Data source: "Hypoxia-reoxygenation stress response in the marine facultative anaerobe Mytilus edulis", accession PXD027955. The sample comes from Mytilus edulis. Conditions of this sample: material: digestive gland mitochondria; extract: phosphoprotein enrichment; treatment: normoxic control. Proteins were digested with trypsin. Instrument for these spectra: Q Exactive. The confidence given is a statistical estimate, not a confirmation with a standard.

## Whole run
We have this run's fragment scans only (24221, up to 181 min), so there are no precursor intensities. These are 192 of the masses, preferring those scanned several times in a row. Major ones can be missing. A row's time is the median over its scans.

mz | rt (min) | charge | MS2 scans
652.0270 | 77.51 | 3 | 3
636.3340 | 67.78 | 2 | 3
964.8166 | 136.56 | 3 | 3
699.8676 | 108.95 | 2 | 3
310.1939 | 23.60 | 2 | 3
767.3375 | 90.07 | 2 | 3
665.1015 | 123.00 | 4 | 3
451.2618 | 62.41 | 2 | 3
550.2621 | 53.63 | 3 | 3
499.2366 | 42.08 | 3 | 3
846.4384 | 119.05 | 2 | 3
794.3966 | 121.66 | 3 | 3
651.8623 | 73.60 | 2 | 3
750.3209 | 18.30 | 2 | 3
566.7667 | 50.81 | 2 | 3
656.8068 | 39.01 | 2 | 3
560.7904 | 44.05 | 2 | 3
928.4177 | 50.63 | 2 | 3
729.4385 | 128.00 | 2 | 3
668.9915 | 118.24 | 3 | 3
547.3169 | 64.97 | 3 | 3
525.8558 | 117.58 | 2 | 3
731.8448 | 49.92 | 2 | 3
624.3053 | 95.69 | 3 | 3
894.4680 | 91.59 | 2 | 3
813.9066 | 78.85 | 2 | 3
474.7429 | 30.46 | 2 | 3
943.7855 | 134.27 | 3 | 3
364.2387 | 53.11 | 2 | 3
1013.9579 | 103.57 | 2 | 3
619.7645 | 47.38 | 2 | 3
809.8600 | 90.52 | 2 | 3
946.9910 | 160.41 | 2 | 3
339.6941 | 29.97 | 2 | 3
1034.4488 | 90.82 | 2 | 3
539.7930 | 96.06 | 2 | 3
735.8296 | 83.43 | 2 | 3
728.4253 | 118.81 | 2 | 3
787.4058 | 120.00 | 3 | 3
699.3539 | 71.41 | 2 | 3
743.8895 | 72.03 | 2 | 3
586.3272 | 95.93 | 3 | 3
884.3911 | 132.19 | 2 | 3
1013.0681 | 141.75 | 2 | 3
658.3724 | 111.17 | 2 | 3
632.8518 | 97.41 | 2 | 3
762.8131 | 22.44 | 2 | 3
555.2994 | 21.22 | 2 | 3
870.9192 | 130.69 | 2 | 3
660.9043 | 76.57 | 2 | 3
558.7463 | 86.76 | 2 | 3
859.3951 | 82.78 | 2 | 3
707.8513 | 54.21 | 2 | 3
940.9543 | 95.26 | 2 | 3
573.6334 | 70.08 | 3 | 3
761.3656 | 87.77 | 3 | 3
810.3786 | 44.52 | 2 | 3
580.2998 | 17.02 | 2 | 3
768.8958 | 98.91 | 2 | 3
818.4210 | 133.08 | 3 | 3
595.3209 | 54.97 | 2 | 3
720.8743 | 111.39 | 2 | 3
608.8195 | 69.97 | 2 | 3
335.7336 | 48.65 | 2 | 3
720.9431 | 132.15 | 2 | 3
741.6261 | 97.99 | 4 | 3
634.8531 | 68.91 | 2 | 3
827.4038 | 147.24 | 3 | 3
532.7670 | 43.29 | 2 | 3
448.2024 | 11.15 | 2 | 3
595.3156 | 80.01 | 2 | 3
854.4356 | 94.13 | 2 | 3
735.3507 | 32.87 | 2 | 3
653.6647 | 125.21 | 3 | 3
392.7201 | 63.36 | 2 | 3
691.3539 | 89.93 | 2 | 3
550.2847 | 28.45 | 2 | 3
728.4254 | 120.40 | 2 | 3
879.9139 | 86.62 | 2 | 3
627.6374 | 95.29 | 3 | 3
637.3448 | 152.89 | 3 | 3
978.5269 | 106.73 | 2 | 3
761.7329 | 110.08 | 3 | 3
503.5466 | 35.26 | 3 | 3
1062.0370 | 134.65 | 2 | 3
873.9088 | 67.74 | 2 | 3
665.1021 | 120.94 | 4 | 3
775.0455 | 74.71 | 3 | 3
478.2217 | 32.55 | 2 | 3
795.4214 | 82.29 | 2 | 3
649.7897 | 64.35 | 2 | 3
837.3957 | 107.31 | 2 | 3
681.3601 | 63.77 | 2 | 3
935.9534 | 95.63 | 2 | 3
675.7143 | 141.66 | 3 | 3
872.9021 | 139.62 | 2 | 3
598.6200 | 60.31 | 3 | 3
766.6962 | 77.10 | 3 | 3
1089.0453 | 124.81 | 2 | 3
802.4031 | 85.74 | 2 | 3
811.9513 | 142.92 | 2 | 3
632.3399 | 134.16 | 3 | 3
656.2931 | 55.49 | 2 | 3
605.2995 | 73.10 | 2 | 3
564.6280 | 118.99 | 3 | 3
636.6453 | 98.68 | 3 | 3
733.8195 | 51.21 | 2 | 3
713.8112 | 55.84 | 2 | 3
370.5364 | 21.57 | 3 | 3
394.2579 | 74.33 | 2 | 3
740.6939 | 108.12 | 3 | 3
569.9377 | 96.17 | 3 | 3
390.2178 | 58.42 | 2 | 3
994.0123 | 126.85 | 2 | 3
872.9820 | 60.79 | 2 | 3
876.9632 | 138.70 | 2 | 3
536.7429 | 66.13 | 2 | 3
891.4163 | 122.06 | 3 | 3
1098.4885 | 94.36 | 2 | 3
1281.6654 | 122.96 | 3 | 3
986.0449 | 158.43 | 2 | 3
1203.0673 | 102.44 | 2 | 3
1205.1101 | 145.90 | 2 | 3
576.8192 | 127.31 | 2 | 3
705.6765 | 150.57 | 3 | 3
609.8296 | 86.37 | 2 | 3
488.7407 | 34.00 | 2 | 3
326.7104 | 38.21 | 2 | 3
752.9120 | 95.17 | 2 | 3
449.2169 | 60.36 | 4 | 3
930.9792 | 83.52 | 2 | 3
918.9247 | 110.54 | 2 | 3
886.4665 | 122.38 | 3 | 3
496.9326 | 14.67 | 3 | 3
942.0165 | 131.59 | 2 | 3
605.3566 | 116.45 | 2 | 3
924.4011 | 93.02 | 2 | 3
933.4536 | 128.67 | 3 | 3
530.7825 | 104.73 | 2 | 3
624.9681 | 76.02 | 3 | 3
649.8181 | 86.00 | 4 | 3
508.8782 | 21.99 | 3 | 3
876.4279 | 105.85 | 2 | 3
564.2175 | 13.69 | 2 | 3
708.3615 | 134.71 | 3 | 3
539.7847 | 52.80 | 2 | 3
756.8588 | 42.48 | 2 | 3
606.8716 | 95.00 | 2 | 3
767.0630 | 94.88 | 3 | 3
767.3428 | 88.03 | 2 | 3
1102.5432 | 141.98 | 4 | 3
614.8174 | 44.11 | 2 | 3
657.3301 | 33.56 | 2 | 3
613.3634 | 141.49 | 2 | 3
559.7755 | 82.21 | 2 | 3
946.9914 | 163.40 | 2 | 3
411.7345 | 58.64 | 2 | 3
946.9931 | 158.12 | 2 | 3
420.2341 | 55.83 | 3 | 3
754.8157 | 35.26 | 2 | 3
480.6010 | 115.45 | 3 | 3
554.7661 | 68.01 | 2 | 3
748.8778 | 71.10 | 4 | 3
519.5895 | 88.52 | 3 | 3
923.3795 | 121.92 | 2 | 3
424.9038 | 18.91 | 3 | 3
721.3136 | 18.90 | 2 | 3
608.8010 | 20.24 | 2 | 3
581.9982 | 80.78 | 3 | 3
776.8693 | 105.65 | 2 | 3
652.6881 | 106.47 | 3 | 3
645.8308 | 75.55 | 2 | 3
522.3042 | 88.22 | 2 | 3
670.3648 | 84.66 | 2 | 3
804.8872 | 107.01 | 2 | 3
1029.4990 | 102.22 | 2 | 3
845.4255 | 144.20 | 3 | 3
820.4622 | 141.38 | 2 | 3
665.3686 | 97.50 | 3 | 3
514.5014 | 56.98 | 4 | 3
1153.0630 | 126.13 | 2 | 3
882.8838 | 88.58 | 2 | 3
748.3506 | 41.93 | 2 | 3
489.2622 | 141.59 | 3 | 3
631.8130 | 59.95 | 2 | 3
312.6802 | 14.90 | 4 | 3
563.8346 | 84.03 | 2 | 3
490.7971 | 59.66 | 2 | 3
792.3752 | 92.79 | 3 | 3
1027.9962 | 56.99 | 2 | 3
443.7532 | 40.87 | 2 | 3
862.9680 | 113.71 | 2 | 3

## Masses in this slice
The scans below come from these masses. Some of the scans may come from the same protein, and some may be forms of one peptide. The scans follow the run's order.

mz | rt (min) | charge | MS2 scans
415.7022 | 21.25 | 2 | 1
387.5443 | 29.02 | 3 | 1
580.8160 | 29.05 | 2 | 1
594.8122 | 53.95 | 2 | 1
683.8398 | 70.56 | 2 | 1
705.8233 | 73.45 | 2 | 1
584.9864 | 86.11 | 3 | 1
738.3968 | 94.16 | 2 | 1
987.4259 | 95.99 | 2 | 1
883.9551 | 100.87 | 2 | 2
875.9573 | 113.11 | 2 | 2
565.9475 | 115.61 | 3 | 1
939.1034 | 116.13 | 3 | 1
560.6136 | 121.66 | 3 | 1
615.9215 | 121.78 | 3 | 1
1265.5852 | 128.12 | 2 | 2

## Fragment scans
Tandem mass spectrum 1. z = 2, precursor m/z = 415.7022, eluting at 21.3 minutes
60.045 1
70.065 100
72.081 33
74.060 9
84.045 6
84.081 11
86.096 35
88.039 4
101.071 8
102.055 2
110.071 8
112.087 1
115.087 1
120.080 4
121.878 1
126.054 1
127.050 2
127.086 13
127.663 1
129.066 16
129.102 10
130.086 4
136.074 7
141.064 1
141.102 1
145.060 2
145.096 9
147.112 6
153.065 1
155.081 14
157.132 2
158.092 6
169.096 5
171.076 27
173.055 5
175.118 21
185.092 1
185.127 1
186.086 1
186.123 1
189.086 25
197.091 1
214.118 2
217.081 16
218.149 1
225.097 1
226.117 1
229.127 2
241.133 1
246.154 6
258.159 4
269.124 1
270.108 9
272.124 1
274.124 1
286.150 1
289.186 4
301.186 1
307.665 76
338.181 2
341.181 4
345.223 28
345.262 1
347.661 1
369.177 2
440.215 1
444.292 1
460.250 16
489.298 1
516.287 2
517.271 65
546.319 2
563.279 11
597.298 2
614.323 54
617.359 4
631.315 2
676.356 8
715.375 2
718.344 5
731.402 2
What each peak is: 175.118: y1+, 246.154: y2+, 345.223: y3+, 460.250: y4+, 517.271: y5+, 614.323: y6+, 307.665: y6++, 217.081: b2+, 158.092: y1-NH3+, 229.127: y2-NH3+, 597.298: y6-NH3+, 74.060: a1+, 189.086: a2+, 127.086: internal PG-CO, 145.060: internal GD-CO, 155.081: internal PG, 173.055: internal GD, 270.108: internal DPG, 272.124: internal GDV, 369.177: internal PGDV, 440.215: internal PGDVA, 70.065: imm. P, 72.081: imm. V, 88.039: imm. D, 112.087: imm. R-NH3
Interpretation: TDPGDVAR 0.99
From: phosphoenolpyruvate carboxykinase (GTP) (MEDL_62346, A0A8S3VAP4)

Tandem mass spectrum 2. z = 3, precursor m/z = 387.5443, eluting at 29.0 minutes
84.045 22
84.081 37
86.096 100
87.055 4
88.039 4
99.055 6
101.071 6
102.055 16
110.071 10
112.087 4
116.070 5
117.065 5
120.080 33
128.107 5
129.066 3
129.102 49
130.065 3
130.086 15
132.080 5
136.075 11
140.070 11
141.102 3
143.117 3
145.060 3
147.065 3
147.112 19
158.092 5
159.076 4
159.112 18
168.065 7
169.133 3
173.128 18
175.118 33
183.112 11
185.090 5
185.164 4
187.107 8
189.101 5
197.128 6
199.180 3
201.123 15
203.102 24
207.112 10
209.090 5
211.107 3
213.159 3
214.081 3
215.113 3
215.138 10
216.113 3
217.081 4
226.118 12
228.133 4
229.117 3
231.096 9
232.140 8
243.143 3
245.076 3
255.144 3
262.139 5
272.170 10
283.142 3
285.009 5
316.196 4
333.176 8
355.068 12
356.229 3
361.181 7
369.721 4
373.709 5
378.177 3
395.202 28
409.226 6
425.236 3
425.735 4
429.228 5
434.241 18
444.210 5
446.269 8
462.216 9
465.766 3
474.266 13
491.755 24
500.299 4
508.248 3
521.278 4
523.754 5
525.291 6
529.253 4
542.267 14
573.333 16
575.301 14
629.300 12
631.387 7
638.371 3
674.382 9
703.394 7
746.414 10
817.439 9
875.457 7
What each peak is: 147.112: y1+, 262.139: y2+, 333.176: y3+, 462.216: y4+, 575.301: y5+, 703.394: y6+, 817.439: y7+, 409.226: y7++, 465.766: y8++, 231.096: b2+, 129.102: y1-H2O+, 130.086: y1-NH3+, 444.210: y4-H2O+, 521.278: y9-H2O++, 203.102: a2+, 356.229: internal INK, 84.045: imm. E-H2O, 84.081: imm. K-NH3, 86.096: imm. L/I, 87.055: imm. N, 88.039: imm. D, 102.055: imm. E
Interpretation: TEINKLEADK 0.99
From: V-type proton ATPase subunit C (MEDL_39104, A0A8S3T543)

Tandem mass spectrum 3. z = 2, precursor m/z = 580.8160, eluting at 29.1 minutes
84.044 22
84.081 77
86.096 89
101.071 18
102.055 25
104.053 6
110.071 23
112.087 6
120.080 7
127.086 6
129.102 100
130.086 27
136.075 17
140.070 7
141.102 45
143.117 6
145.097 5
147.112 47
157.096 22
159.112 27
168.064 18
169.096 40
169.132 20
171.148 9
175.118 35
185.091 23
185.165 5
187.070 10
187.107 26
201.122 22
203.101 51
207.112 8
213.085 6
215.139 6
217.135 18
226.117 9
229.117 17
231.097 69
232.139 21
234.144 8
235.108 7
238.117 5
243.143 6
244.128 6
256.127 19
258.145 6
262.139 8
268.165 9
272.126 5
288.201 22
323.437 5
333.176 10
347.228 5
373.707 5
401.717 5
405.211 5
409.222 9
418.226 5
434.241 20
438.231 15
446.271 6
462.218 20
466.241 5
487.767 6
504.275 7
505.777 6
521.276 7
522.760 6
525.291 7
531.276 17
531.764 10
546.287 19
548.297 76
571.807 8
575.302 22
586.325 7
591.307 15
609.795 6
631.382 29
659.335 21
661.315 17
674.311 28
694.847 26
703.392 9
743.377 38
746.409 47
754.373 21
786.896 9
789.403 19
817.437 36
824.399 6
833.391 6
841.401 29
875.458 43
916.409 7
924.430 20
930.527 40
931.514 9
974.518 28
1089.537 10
The same neutral mass as scan 2, at another charge and at about the same time. Shared peaks include scan 2's y1+, y2+, y3+, y4+, y5+, y6+, y7+ and y7++.
What each peak is: 147.112: y1+, 262.139: y2+, 333.176: y3+, 462.218: y4+, 575.302: y5+, 703.392: y6+, 817.437: y7+, 409.222: y7++, 930.527: y8+, 231.097: b2+, 129.102: y1-H2O+, 130.086: y1-NH3+, 244.128: y2-H2O+, 521.276: y9-H2O++, 213.085: b2-H2O+, 203.101: a2+, 571.807: precursor-H2O++, 84.044: imm. E-H2O, 84.081: imm. K-NH3, 86.096: imm. L/I, 102.055: imm. E
Interpretation: TEINKLEADK 0.90
From: V-type proton ATPase subunit C (MEDL_39104, A0A8S3T543)

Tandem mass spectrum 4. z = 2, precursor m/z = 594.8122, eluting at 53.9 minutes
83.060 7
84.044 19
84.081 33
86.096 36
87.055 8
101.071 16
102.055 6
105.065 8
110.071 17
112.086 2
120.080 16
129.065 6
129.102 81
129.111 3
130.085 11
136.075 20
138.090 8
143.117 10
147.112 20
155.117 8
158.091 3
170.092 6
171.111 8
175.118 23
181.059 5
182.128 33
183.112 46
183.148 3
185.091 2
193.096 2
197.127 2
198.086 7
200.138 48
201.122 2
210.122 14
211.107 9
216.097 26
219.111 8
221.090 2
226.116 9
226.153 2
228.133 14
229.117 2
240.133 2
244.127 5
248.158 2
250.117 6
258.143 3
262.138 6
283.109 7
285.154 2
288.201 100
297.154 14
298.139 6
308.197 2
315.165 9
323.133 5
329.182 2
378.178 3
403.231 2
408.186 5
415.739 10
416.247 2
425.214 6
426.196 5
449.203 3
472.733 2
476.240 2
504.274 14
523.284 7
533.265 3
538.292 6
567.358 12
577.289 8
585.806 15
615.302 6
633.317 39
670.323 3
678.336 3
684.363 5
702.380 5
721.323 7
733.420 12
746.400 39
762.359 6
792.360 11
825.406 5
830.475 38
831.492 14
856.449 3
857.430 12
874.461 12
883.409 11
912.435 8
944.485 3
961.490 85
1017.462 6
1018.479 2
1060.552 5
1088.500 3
What each peak is: 175.118: y1+, 288.201: y2+, 403.231: y3+, 504.274: y4+, 633.317: y5+, 746.400: y6+, 874.461: y7+, 961.490: y8+, 1060.552: y9+, 228.133: b2+, 315.165: b3+, 158.091: y1-NH3+, 615.302: y5-H2O+, 856.449: y7-H2O+, 857.430: y7-NH3+, 472.733: y8-NH3++, 210.122: b2-H2O+, 211.107: b2-NH3+, 297.154: b3-H2O+, 298.139: b3-NH3+, 425.214: b4-H2O+, 426.196: b4-NH3+, 538.292: b5-H2O+, 883.409: b8-H2O+, 101.071: a1+, 200.138: a2+, 585.806: precursor-H2O++, 198.086: internal SQ-H2O, 201.122: internal DL-CO, 216.097: internal SQ, 229.117: internal DL, 329.182: internal SQI, 84.044: imm. E-H2O, 86.096: imm. L/I, 102.055: imm. E, 112.086: imm. R-NH3, 129.111: imm. R
Interpretation: QVSQIETDLR 0.99
From: V-type proton ATPase subunit C (MEDL_39104, A0A8S3T543)

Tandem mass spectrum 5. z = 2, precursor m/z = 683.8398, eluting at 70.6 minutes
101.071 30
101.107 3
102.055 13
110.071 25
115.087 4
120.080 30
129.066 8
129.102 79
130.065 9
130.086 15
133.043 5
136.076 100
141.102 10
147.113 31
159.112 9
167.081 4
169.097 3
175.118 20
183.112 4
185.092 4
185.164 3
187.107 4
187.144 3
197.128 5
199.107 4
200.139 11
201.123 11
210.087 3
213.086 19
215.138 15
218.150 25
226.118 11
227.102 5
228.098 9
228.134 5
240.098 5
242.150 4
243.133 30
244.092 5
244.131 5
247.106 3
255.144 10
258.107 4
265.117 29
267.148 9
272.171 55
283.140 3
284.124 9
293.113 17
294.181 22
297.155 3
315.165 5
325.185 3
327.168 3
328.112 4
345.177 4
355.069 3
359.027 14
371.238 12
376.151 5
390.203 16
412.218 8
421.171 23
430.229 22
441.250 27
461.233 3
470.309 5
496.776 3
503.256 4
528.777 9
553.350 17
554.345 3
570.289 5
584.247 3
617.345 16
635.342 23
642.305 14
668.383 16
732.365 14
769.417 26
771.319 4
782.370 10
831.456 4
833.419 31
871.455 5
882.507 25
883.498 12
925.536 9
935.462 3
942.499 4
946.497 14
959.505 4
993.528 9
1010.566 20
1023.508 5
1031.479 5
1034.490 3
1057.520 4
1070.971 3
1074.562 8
What each peak is: 175.118: y1+, 272.171: y2+, 371.238: y3+, 470.309: y4+, 617.345: y5+, 732.365: y6+, 833.419: y7+, 946.497: y8+, 1074.562: y9+, 293.113: b2+, 421.171: b3+, 255.144: y2-NH3+, 769.417: y7-CH4SO+, 882.507: y8-CH4SO+, 1010.566: y9-CH4SO+, 1057.520: y9-NH3+, 528.777: y9-H2O++, 265.117: a2+, 101.071: imm. Q, 102.055: imm. E, 136.076: imm. Y
Interpretation: YEQLTDM(+15.99)VVPR 0.99
From: V-type proton ATPase subunit C (MEDL_39104, A0A8S3T543)

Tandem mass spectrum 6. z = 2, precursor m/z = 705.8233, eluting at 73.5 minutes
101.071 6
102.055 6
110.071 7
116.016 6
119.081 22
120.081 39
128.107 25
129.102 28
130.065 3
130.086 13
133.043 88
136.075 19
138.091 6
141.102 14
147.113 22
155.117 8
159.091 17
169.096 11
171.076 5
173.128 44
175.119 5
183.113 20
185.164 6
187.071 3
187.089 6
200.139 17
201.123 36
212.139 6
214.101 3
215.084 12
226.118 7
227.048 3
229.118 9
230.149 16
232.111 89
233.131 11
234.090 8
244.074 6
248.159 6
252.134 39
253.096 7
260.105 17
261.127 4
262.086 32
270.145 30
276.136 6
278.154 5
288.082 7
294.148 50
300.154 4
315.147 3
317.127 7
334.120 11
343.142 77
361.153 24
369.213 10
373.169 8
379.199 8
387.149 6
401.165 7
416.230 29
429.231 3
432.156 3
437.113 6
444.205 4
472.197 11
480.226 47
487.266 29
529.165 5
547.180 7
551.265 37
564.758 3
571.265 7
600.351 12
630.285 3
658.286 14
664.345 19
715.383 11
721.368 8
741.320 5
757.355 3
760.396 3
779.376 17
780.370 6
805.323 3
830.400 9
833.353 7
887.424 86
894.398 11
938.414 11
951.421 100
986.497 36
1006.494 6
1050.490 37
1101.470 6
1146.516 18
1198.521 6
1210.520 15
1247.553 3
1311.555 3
What each peak is: 147.113: y1+, 294.148: y2+, 480.226: y3+, 551.265: y4+, 664.345: y5+, 779.376: y6+, 894.398: y7+, 951.421: y8+, 1050.490: y9+, 1210.520: y10+, 201.123: b2+, 361.153: b3+, 129.102: y1-H2O+, 130.086: y1-NH3+, 230.149: y2-CH4SO+, 276.136: y2-H2O+, 416.230: y3-CH4SO+, 487.266: y4-CH4SO+, 600.351: y5-CH4SO+, 830.400: y7-CH4SO+, 887.424: y8-CH4SO+, 986.497: y9-CH4SO+, 1146.516: y10-CH4SO+, 183.113: b2-H2O+, 343.142: b3-H2O+, 173.128: a2+, 288.082: internal GDD, 300.154: internal DIA, 317.127: internal C(+57.02)VG, 387.149: internal VGDD, 401.165: internal GDDI, 432.156: internal C(+57.02)VGD, 133.043: imm. C(cam), 159.091: imm. W
Interpretation: VTC(+57.02)VGDDIAWM(+15.99)K 0.99
From: phosphoenolpyruvate carboxykinase (GTP) (MEDL_62346, A0A8S3VAP4)

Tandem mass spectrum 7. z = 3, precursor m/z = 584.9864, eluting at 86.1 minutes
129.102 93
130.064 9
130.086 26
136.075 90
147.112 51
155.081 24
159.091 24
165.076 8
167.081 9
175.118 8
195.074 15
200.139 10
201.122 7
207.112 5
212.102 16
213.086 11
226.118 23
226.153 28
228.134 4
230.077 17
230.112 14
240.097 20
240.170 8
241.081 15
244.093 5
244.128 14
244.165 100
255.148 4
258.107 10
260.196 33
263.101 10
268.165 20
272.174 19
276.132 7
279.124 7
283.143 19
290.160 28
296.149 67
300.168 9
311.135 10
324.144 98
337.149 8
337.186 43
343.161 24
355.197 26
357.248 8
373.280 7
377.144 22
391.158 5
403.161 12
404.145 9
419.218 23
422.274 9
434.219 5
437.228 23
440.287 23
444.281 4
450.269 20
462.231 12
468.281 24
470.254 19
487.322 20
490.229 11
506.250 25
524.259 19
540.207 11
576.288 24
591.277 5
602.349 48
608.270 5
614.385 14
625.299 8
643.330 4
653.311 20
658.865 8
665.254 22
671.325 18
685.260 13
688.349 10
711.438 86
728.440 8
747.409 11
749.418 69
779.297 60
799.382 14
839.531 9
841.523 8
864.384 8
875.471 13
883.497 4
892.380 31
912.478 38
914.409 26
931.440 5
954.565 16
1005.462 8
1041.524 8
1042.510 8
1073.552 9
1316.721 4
What each peak is: 147.112: y1+, 244.165: y2+, 357.248: y3+, 444.281: y4+, 614.385: y6+, 711.438: y7+, 839.531: y8+, 954.565: y9+, 1316.721: y12+, 658.865: y12++, 324.144: b2+, 437.228: b3+, 524.259: b4+, 671.325: b5+, 799.382: b6+, 914.409: b7+, 1042.510: b8+, 129.102: y1-H2O+, 130.086: y1-NH3+, 226.153: y2-H2O+, 419.218: b3-H2O+, 506.250: b4-H2O+, 653.311: b5-H2O+, 296.149: a2+, 643.330: a5+, 268.165: internal PGL, 355.197: internal PGLS, 391.158: internal FQD, 468.281: internal PGLSL, 159.091: imm. W
Interpretation: HWLSFQDKPGLSLPK 0.99
From: phosphoenolpyruvate carboxykinase (GTP) (MEDL_62346, A0A8S3VAP4)

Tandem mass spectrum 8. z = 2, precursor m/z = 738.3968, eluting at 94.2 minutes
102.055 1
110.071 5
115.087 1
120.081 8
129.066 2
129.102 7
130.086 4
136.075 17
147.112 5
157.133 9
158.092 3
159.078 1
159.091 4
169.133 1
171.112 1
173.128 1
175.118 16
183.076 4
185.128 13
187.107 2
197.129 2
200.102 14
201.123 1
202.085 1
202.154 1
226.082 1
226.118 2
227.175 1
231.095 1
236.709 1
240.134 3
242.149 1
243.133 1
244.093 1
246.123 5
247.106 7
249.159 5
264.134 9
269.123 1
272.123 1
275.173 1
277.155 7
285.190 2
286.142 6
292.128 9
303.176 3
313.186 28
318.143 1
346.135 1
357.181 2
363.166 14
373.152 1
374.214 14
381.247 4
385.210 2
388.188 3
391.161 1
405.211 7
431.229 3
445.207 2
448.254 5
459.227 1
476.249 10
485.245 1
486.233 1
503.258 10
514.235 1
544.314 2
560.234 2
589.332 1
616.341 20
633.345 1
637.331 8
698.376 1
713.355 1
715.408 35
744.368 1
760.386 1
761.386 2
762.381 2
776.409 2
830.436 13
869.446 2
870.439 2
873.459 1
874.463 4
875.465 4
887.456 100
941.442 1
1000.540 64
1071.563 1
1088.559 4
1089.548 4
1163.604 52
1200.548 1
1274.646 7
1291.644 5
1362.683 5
What each peak is: 175.118: y1+, 303.176: y2+, 374.214: y3+, 503.258: y4+, 616.341: y5+, 715.408: y6+, 830.436: y7+, 887.456: y8+, 1000.540: y9+, 1163.604: y10+, 185.128: b2+, 313.186: b3+, 476.249: b4+, 589.332: b5+, 761.386: b7+, 158.092: y1-NH3+, 485.245: y4-H2O+, 486.233: y4-NH3+, 698.376: y6-NH3+, 869.446: y8-H2O+, 1274.646: y11-NH3+, 637.331: y11-H2O++, 459.227: b4-NH3+, 157.133: a2+, 285.190: a3+, 448.254: a4+, 171.112: internal LG, 200.102: internal AQ, 243.133: internal LE, 249.159: internal YL-CO, 264.134: internal QY-CO, 272.123: internal GDV, 277.155: internal YL, 286.142: internal LGD, 292.128: internal QY, 363.166: internal AQY, 385.210: internal LGDV, 405.211: internal QYL, 102.055: imm. E, 136.075: imm. Y
Interpretation: IAQYLGDVLEAQR 0.99
From: V-type proton ATPase subunit C (MEDL_39104, A0A8S3T543)

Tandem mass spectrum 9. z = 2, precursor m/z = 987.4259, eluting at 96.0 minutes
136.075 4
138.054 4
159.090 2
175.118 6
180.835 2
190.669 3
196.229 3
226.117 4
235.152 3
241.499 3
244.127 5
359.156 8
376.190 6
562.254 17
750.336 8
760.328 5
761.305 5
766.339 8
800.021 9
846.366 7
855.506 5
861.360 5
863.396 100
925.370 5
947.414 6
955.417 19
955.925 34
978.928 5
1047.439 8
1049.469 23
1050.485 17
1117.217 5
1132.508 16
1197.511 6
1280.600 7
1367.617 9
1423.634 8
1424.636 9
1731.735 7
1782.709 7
What each peak is: 175.118: y1+, 376.190: y3+, 562.254: y5+, 766.339: y7+, 863.396: y8+, 1049.469: y9+, 244.127: b2+, 359.156: b3+, 925.370: b8+, 846.366: y8-NH3+, 1132.508: y10-CH4SO+, 1423.634: y13-CH4SO+, 226.117: b2-H2O+, 760.328: b7-H2O+, 761.305: b7-NH3+, 1047.439: b9-CH4SO+, 1782.709: b16-NH3+, 955.417: precursor-CH4SO++, 159.090: imm. W, 955.925: precursor-CH4SO++ 13C, 1424.636: y13-CH4SO+ 13C
Interpretation: KDDQGSFM(+15.99)WPGFGENSR 0.99
From: phosphoenolpyruvate carboxykinase (GTP) (MEDL_62346, A0A8S3VAP4)

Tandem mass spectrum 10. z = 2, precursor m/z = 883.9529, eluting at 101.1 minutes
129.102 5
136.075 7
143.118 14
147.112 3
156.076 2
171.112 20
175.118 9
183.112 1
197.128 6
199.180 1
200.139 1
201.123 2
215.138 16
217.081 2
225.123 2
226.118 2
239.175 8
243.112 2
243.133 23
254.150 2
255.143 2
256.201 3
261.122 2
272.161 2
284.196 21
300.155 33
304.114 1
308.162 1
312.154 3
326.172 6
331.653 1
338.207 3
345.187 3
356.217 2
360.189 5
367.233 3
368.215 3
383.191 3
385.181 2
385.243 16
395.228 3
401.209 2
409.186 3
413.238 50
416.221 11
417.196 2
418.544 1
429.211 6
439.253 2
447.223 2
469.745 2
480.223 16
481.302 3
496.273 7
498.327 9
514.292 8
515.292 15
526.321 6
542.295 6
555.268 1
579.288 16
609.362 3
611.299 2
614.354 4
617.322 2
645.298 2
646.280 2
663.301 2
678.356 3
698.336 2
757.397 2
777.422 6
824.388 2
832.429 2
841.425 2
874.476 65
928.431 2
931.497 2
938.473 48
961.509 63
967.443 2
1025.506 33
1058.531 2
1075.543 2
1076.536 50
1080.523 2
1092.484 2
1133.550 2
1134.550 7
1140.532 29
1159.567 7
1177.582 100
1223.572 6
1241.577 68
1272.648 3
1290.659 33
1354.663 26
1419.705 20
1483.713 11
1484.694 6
What each peak is: 175.118: y1+, 409.186: y3+, 480.223: y4+, 579.288: y5+, 678.356: y6+, 841.425: y7+, 938.473: y8+, 469.745: y8++, 1025.506: y9+, 1140.532: y10+, 1241.577: y11+, 1354.663: y12+, 1483.713: y13+, 171.112: b2+, 284.196: b3+, 413.238: b4+, 526.321: b5+, 345.187: y3-CH4SO+, 416.221: y4-CH4SO+, 515.292: y5-CH4SO+, 777.422: y7-CH4SO+, 824.388: y7-NH3+, 874.476: y8-CH4SO+, 961.509: y9-CH4SO+, 1076.536: y10-CH4SO+, 1177.582: y11-CH4SO+, 1223.572: y11-H2O+, 1290.659: y12-CH4SO+, 1419.705: y13-CH4SO+, 395.228: b4-H2O+, 609.362: b6-H2O+, 143.118: a2+, 256.201: a3+, 385.243: a4+, 498.327: a5+, 300.155: internal GIE, 304.114: internal TDS, 338.207: internal IEI-H2O, 356.217: internal IEI, 360.189: internal PYV, 417.196: internal ITDS, 447.223: internal SPYV, 136.075: imm. Y
Interpretation: IGIEITDSPYVVASM(+15.99)R 0.99
From: phosphoenolpyruvate carboxykinase (GTP) (MEDL_62346, A0A8S3VAP4)

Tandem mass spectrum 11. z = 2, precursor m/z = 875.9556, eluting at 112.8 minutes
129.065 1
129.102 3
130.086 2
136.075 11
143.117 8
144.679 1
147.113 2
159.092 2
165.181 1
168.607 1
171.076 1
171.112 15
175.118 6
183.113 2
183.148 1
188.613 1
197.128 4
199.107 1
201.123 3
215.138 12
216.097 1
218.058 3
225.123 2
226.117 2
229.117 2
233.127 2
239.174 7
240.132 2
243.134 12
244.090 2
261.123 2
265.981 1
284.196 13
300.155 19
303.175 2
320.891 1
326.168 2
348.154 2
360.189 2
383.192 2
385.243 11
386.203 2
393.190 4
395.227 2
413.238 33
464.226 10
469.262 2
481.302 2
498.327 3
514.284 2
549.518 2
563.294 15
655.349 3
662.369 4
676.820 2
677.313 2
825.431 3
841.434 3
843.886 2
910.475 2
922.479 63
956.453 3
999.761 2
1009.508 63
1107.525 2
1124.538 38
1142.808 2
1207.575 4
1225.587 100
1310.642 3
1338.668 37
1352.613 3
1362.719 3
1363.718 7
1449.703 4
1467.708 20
Compared with scan 10, this peptide measures about 15.99 Da lighter. Shared peaks include that scan's b2+, b3+, b4+ and y1+. Moved by the same mass: scan 10's y3+ to 393.190, y4+ to 464.226, y5+ to 563.294, y6+ to 662.369, y7+ to 825.431.
What each peak is: 175.118: y1+, 393.190: y3+, 464.226: y4+, 563.294: y5+, 662.369: y6+, 825.431: y7+, 922.479: y8+, 1009.508: y9+, 1124.538: y10+, 1225.587: y11+, 1338.668: y12+, 1467.708: y13+, 171.112: b2+, 284.196: b3+, 413.238: b4+, 1207.575: y11-H2O+, 1449.703: y13-H2O+, 395.227: b4-H2O+, 143.117: a2+, 385.243: a4+, 197.128: internal IT-H2O, 215.138: internal IT, 225.123: internal IE-H2O, 233.127: internal PY-CO, 243.134: internal IE, 261.123: internal PY, 300.155: internal GIE, 348.154: internal SPY, 360.189: internal PYV, 136.075: imm. Y
Interpretation: IGIEITDSPYVVASMR 0.99
From: phosphoenolpyruvate carboxykinase (GTP) (MEDL_62346, A0A8S3VAP4)

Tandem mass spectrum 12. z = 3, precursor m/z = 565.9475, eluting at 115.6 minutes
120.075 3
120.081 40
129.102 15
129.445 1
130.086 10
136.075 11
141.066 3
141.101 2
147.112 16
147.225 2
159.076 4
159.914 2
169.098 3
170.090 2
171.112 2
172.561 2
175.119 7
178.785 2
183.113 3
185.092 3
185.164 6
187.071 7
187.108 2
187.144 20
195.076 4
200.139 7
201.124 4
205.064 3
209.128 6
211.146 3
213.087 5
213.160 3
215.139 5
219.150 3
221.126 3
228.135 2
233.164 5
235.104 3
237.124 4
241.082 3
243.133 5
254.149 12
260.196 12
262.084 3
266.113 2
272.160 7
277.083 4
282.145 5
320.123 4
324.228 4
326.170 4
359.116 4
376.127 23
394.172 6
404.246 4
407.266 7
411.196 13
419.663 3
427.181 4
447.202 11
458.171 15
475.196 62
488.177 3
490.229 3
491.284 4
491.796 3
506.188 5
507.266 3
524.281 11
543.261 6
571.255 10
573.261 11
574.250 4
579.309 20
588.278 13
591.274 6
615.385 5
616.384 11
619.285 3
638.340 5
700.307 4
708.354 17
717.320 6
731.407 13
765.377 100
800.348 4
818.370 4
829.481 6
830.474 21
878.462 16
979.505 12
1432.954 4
What each peak is: 147.112: y1+, 260.196: y2+, 407.266: y3+, 579.309: y5+, 708.354: y6+, 765.377: y7+, 878.462: y8+, 979.505: y9+, 205.064: b2+, 262.084: b3+, 376.127: b4+, 475.196: b5+, 588.278: b6+, 717.320: b7+, 818.370: b8+, 129.102: y1-H2O+, 130.086: y1-NH3+, 141.066: b2-CH4SO+, 411.196: b5-CH4SO+, 458.171: b5-NH3+, 524.281: b6-CH4SO+, 571.255: b6-NH3+, 447.202: a5+, 159.076: internal GE-CO, 171.112: internal LG, 185.164: internal VL-CO, 187.071: internal GE, 187.144: internal TL-CO, 213.160: internal VL, 215.139: internal TL, 243.133: internal LE, 254.149: internal TLG-H2O, 272.160: internal TLG, 320.123: internal GDF, 359.116: internal GEGD, 120.081: imm. F
Interpretation: M(+15.99)GGNVLETLGEGDFIK 0.99
From: phosphoenolpyruvate carboxykinase (GTP) (MEDL_62346, A0A8S3VAP4)

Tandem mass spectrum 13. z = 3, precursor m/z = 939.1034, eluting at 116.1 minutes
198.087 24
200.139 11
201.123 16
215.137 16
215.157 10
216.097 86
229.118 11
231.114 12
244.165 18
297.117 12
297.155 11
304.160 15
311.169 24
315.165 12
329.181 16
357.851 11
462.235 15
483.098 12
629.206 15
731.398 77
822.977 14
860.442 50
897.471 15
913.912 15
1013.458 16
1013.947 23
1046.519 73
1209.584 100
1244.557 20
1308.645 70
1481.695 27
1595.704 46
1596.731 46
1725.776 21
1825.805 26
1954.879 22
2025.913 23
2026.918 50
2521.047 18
What each peak is: 304.160: y2+, 731.398: y6+, 860.442: y7+, 1046.519: y8+, 1209.584: y9+, 1308.645: y10+, 1595.704: y13+, 1825.805: y15+, 1954.879: y16+, 2025.913: y17+, 1013.458: y17++, 216.097: b2+, 329.181: b3+, 198.087: b2-H2O+, 311.169: b3-H2O+, 215.137: internal TI, 297.155: internal TNV-H2O, 315.165: internal TNV, 462.235: internal FTNV, 2026.918: y17+ 13C
Interpretation: NTIFTNVAETEDGDVYWEGLEKER 0.99
From: phosphoenolpyruvate carboxykinase (GTP) (MEDL_62346, A0A8S3VAP4)

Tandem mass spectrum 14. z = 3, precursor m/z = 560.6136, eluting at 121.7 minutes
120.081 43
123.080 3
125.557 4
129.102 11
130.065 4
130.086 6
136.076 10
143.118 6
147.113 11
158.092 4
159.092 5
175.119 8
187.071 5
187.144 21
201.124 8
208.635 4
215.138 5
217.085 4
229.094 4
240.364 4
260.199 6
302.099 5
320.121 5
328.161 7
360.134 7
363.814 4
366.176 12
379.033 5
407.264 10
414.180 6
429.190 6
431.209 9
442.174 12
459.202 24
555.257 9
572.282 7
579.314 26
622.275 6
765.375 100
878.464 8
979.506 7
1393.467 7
Against scan 12, this peptide measures about 16.00 Da lighter. The peaks in common include that scan's y1+, y2+, y3+, y5+, y7+, y8+ and y9+. Moved by the same mass: that scan's b4+ to 360.134, b5+ to 459.202, b6+ to 572.282.
What each peak is: 147.113: y1+, 260.199: y2+, 407.264: y3+, 579.314: y5+, 765.375: y7+, 878.464: y8+, 979.506: y9+, 360.134: b4+, 459.202: b5+, 572.282: b6+, 129.102: y1-H2O+, 130.086: y1-NH3+, 442.174: b5-NH3+, 555.257: b6-NH3+, 431.209: a5+, 187.071: internal GE, 187.144: internal TL-CO, 215.138: internal TL, 229.094: internal GGN, 302.099: internal EGD, 320.121: internal GDF, 328.161: internal GGNV, 120.081: imm. F
Interpretation: MGGNVLETLGEGDFIK 0.99
From: phosphoenolpyruvate carboxykinase (GTP) (MEDL_62346, A0A8S3VAP4)

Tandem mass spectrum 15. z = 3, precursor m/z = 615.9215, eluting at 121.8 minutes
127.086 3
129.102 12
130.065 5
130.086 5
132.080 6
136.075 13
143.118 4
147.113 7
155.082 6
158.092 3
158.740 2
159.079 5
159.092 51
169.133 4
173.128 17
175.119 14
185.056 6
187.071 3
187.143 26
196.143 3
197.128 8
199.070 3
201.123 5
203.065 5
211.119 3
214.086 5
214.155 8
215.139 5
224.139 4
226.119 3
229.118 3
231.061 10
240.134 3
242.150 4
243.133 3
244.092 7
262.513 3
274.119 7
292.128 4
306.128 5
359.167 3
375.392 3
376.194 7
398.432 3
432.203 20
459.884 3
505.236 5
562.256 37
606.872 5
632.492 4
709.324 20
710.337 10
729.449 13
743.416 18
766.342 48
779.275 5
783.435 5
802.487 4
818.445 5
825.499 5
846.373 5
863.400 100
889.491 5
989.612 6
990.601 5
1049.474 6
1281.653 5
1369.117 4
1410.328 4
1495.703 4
Relative to scan 9, the neutral mass is about 128.09 Da lighter. Recurring here: scan 9's y1+, y3+, y5+, y7+, y8+ and y9+. Moved by the same mass: scan 9's b3+ to 231.061 (b2+ here).
What each peak is: 175.119: y1+, 376.194: y3+, 505.236: y4+, 562.256: y5+, 709.324: y6+, 766.342: y7+, 863.400: y8+, 432.203: y8++, 1049.474: y9+, 231.061: b2+, 158.092: y1-NH3+, 359.167: y3-NH3+, 846.373: y8-NH3+, 203.065: a2+, 127.086: internal PG-CO, 155.082: internal PG, 187.071: internal GE, 244.092: internal DQ, 274.119: internal GSF-H2O, 292.128: internal GSF, 159.092: imm. W
Interpretation: DDQGSFM(+15.99)WPGFGENSR 0.99
From: phosphoenolpyruvate carboxykinase (GTP) (MEDL_62346, A0A8S3VAP4)

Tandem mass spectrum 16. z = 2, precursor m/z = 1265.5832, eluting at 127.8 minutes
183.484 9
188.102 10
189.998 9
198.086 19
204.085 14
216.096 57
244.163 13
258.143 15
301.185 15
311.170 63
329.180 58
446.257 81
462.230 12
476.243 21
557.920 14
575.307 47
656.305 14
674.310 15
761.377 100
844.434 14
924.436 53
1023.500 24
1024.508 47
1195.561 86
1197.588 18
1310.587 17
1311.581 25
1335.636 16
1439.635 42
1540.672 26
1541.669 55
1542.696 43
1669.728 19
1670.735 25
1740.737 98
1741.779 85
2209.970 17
Against scan 13, the neutral mass is about 285.14 Da lighter. The peaks in common include that scan's b2+ and b3+. Moved by the same mass: scan 13's y6+ to 446.257 (y4+ here), y7+ to 575.307 (y5+ here), y8+ to 761.377 (y6+ here), y9+ to 924.436 (y7+ here), y10+ to 1023.500 (y8+ here).
What each peak is: 446.257: y4+, 575.307: y5+, 761.377: y6+, 924.436: y7+, 1023.500: y8+, 1195.561: y10+, 1310.587: y11+, 1439.635: y12+, 1540.672: y13+, 1669.728: y14+, 1740.737: y15+, 216.096: b2+, 329.180: b3+, 476.243: b4+, 258.143: y2-H2O+, 198.086: b2-H2O+, 311.170: b3-H2O+, 674.310: b6-NH3+, 844.434: b8-NH3+, 188.102: a2+, 301.185: a3+, 462.230: internal FTNV, 1311.581: y11+ 13C, 1670.735: y14+ 13C
Interpretation: NTIFTNVAETEDGDVYWEGLEK 0.99
From: phosphoenolpyruvate carboxykinase (GTP) (MEDL_62346, A0A8S3VAP4)

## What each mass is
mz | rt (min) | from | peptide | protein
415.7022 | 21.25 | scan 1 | TDPGDVAR | phosphoenolpyruvate carboxykinase (GTP) (A0A8S3VAP4)
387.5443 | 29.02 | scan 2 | TEINKLEADK | V-type proton ATPase subunit C (A0A8S3T543)
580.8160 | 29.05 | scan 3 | TEINKLEADK | V-type proton ATPase subunit C (A0A8S3T543)
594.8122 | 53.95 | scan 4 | QVSQIETDLR | V-type proton ATPase subunit C (A0A8S3T543)
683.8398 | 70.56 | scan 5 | YEQLTDM(+15.99)VVPR | V-type proton ATPase subunit C (A0A8S3T543)
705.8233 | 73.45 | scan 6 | VTC(+57.02)VGDDIAWM(+15.99)K | phosphoenolpyruvate carboxykinase (GTP) (A0A8S3VAP4)
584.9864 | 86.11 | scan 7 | HWLSFQDKPGLSLPK | phosphoenolpyruvate carboxykinase (GTP) (A0A8S3VAP4)
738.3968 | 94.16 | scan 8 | IAQYLGDVLEAQR | V-type proton ATPase subunit C (A0A8S3T543)
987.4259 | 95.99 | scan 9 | KDDQGSFM(+15.99)WPGFGENSR | phosphoenolpyruvate carboxykinase (GTP) (A0A8S3VAP4)
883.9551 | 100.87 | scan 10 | IGIEITDSPYVVASM(+15.99)R | phosphoenolpyruvate carboxykinase (GTP) (A0A8S3VAP4)
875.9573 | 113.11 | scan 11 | IGIEITDSPYVVASMR | phosphoenolpyruvate carboxykinase (GTP) (A0A8S3VAP4)
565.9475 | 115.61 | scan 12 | M(+15.99)GGNVLETLGEGDFIK | phosphoenolpyruvate carboxykinase (GTP) (A0A8S3VAP4)
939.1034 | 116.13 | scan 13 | NTIFTNVAETEDGDVYWEGLEKER | phosphoenolpyruvate carboxykinase (GTP) (A0A8S3VAP4)
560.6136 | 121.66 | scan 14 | MGGNVLETLGEGDFIK | phosphoenolpyruvate carboxykinase (GTP) (A0A8S3VAP4)
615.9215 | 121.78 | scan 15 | DDQGSFM(+15.99)WPGFGENSR | phosphoenolpyruvate carboxykinase (GTP) (A0A8S3VAP4)
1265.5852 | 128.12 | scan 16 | NTIFTNVAETEDGDVYWEGLEK | phosphoenolpyruvate carboxykinase (GTP) (A0A8S3VAP4)

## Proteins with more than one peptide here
- Scans 1, 6, 7, 9, 10, 11, 12, 13, 14, 15 and 16: 9 peptides of phosphoenolpyruvate carboxykinase (GTP) (MEDL_62346, A0A8S3VAP4). These scans cover residues 113-120, 190-205, 210-225, 339-350, 388-411, 531-545 and 554-570 of its 659 residues.
- Scans 2, 3, 4, 5 and 8: 4 peptides of V-type proton ATPase subunit C (MEDL_39104, A0A8S3T543). These scans cover residues 42-54, 98-107, 171-181 and 233-242 of its 352 residues.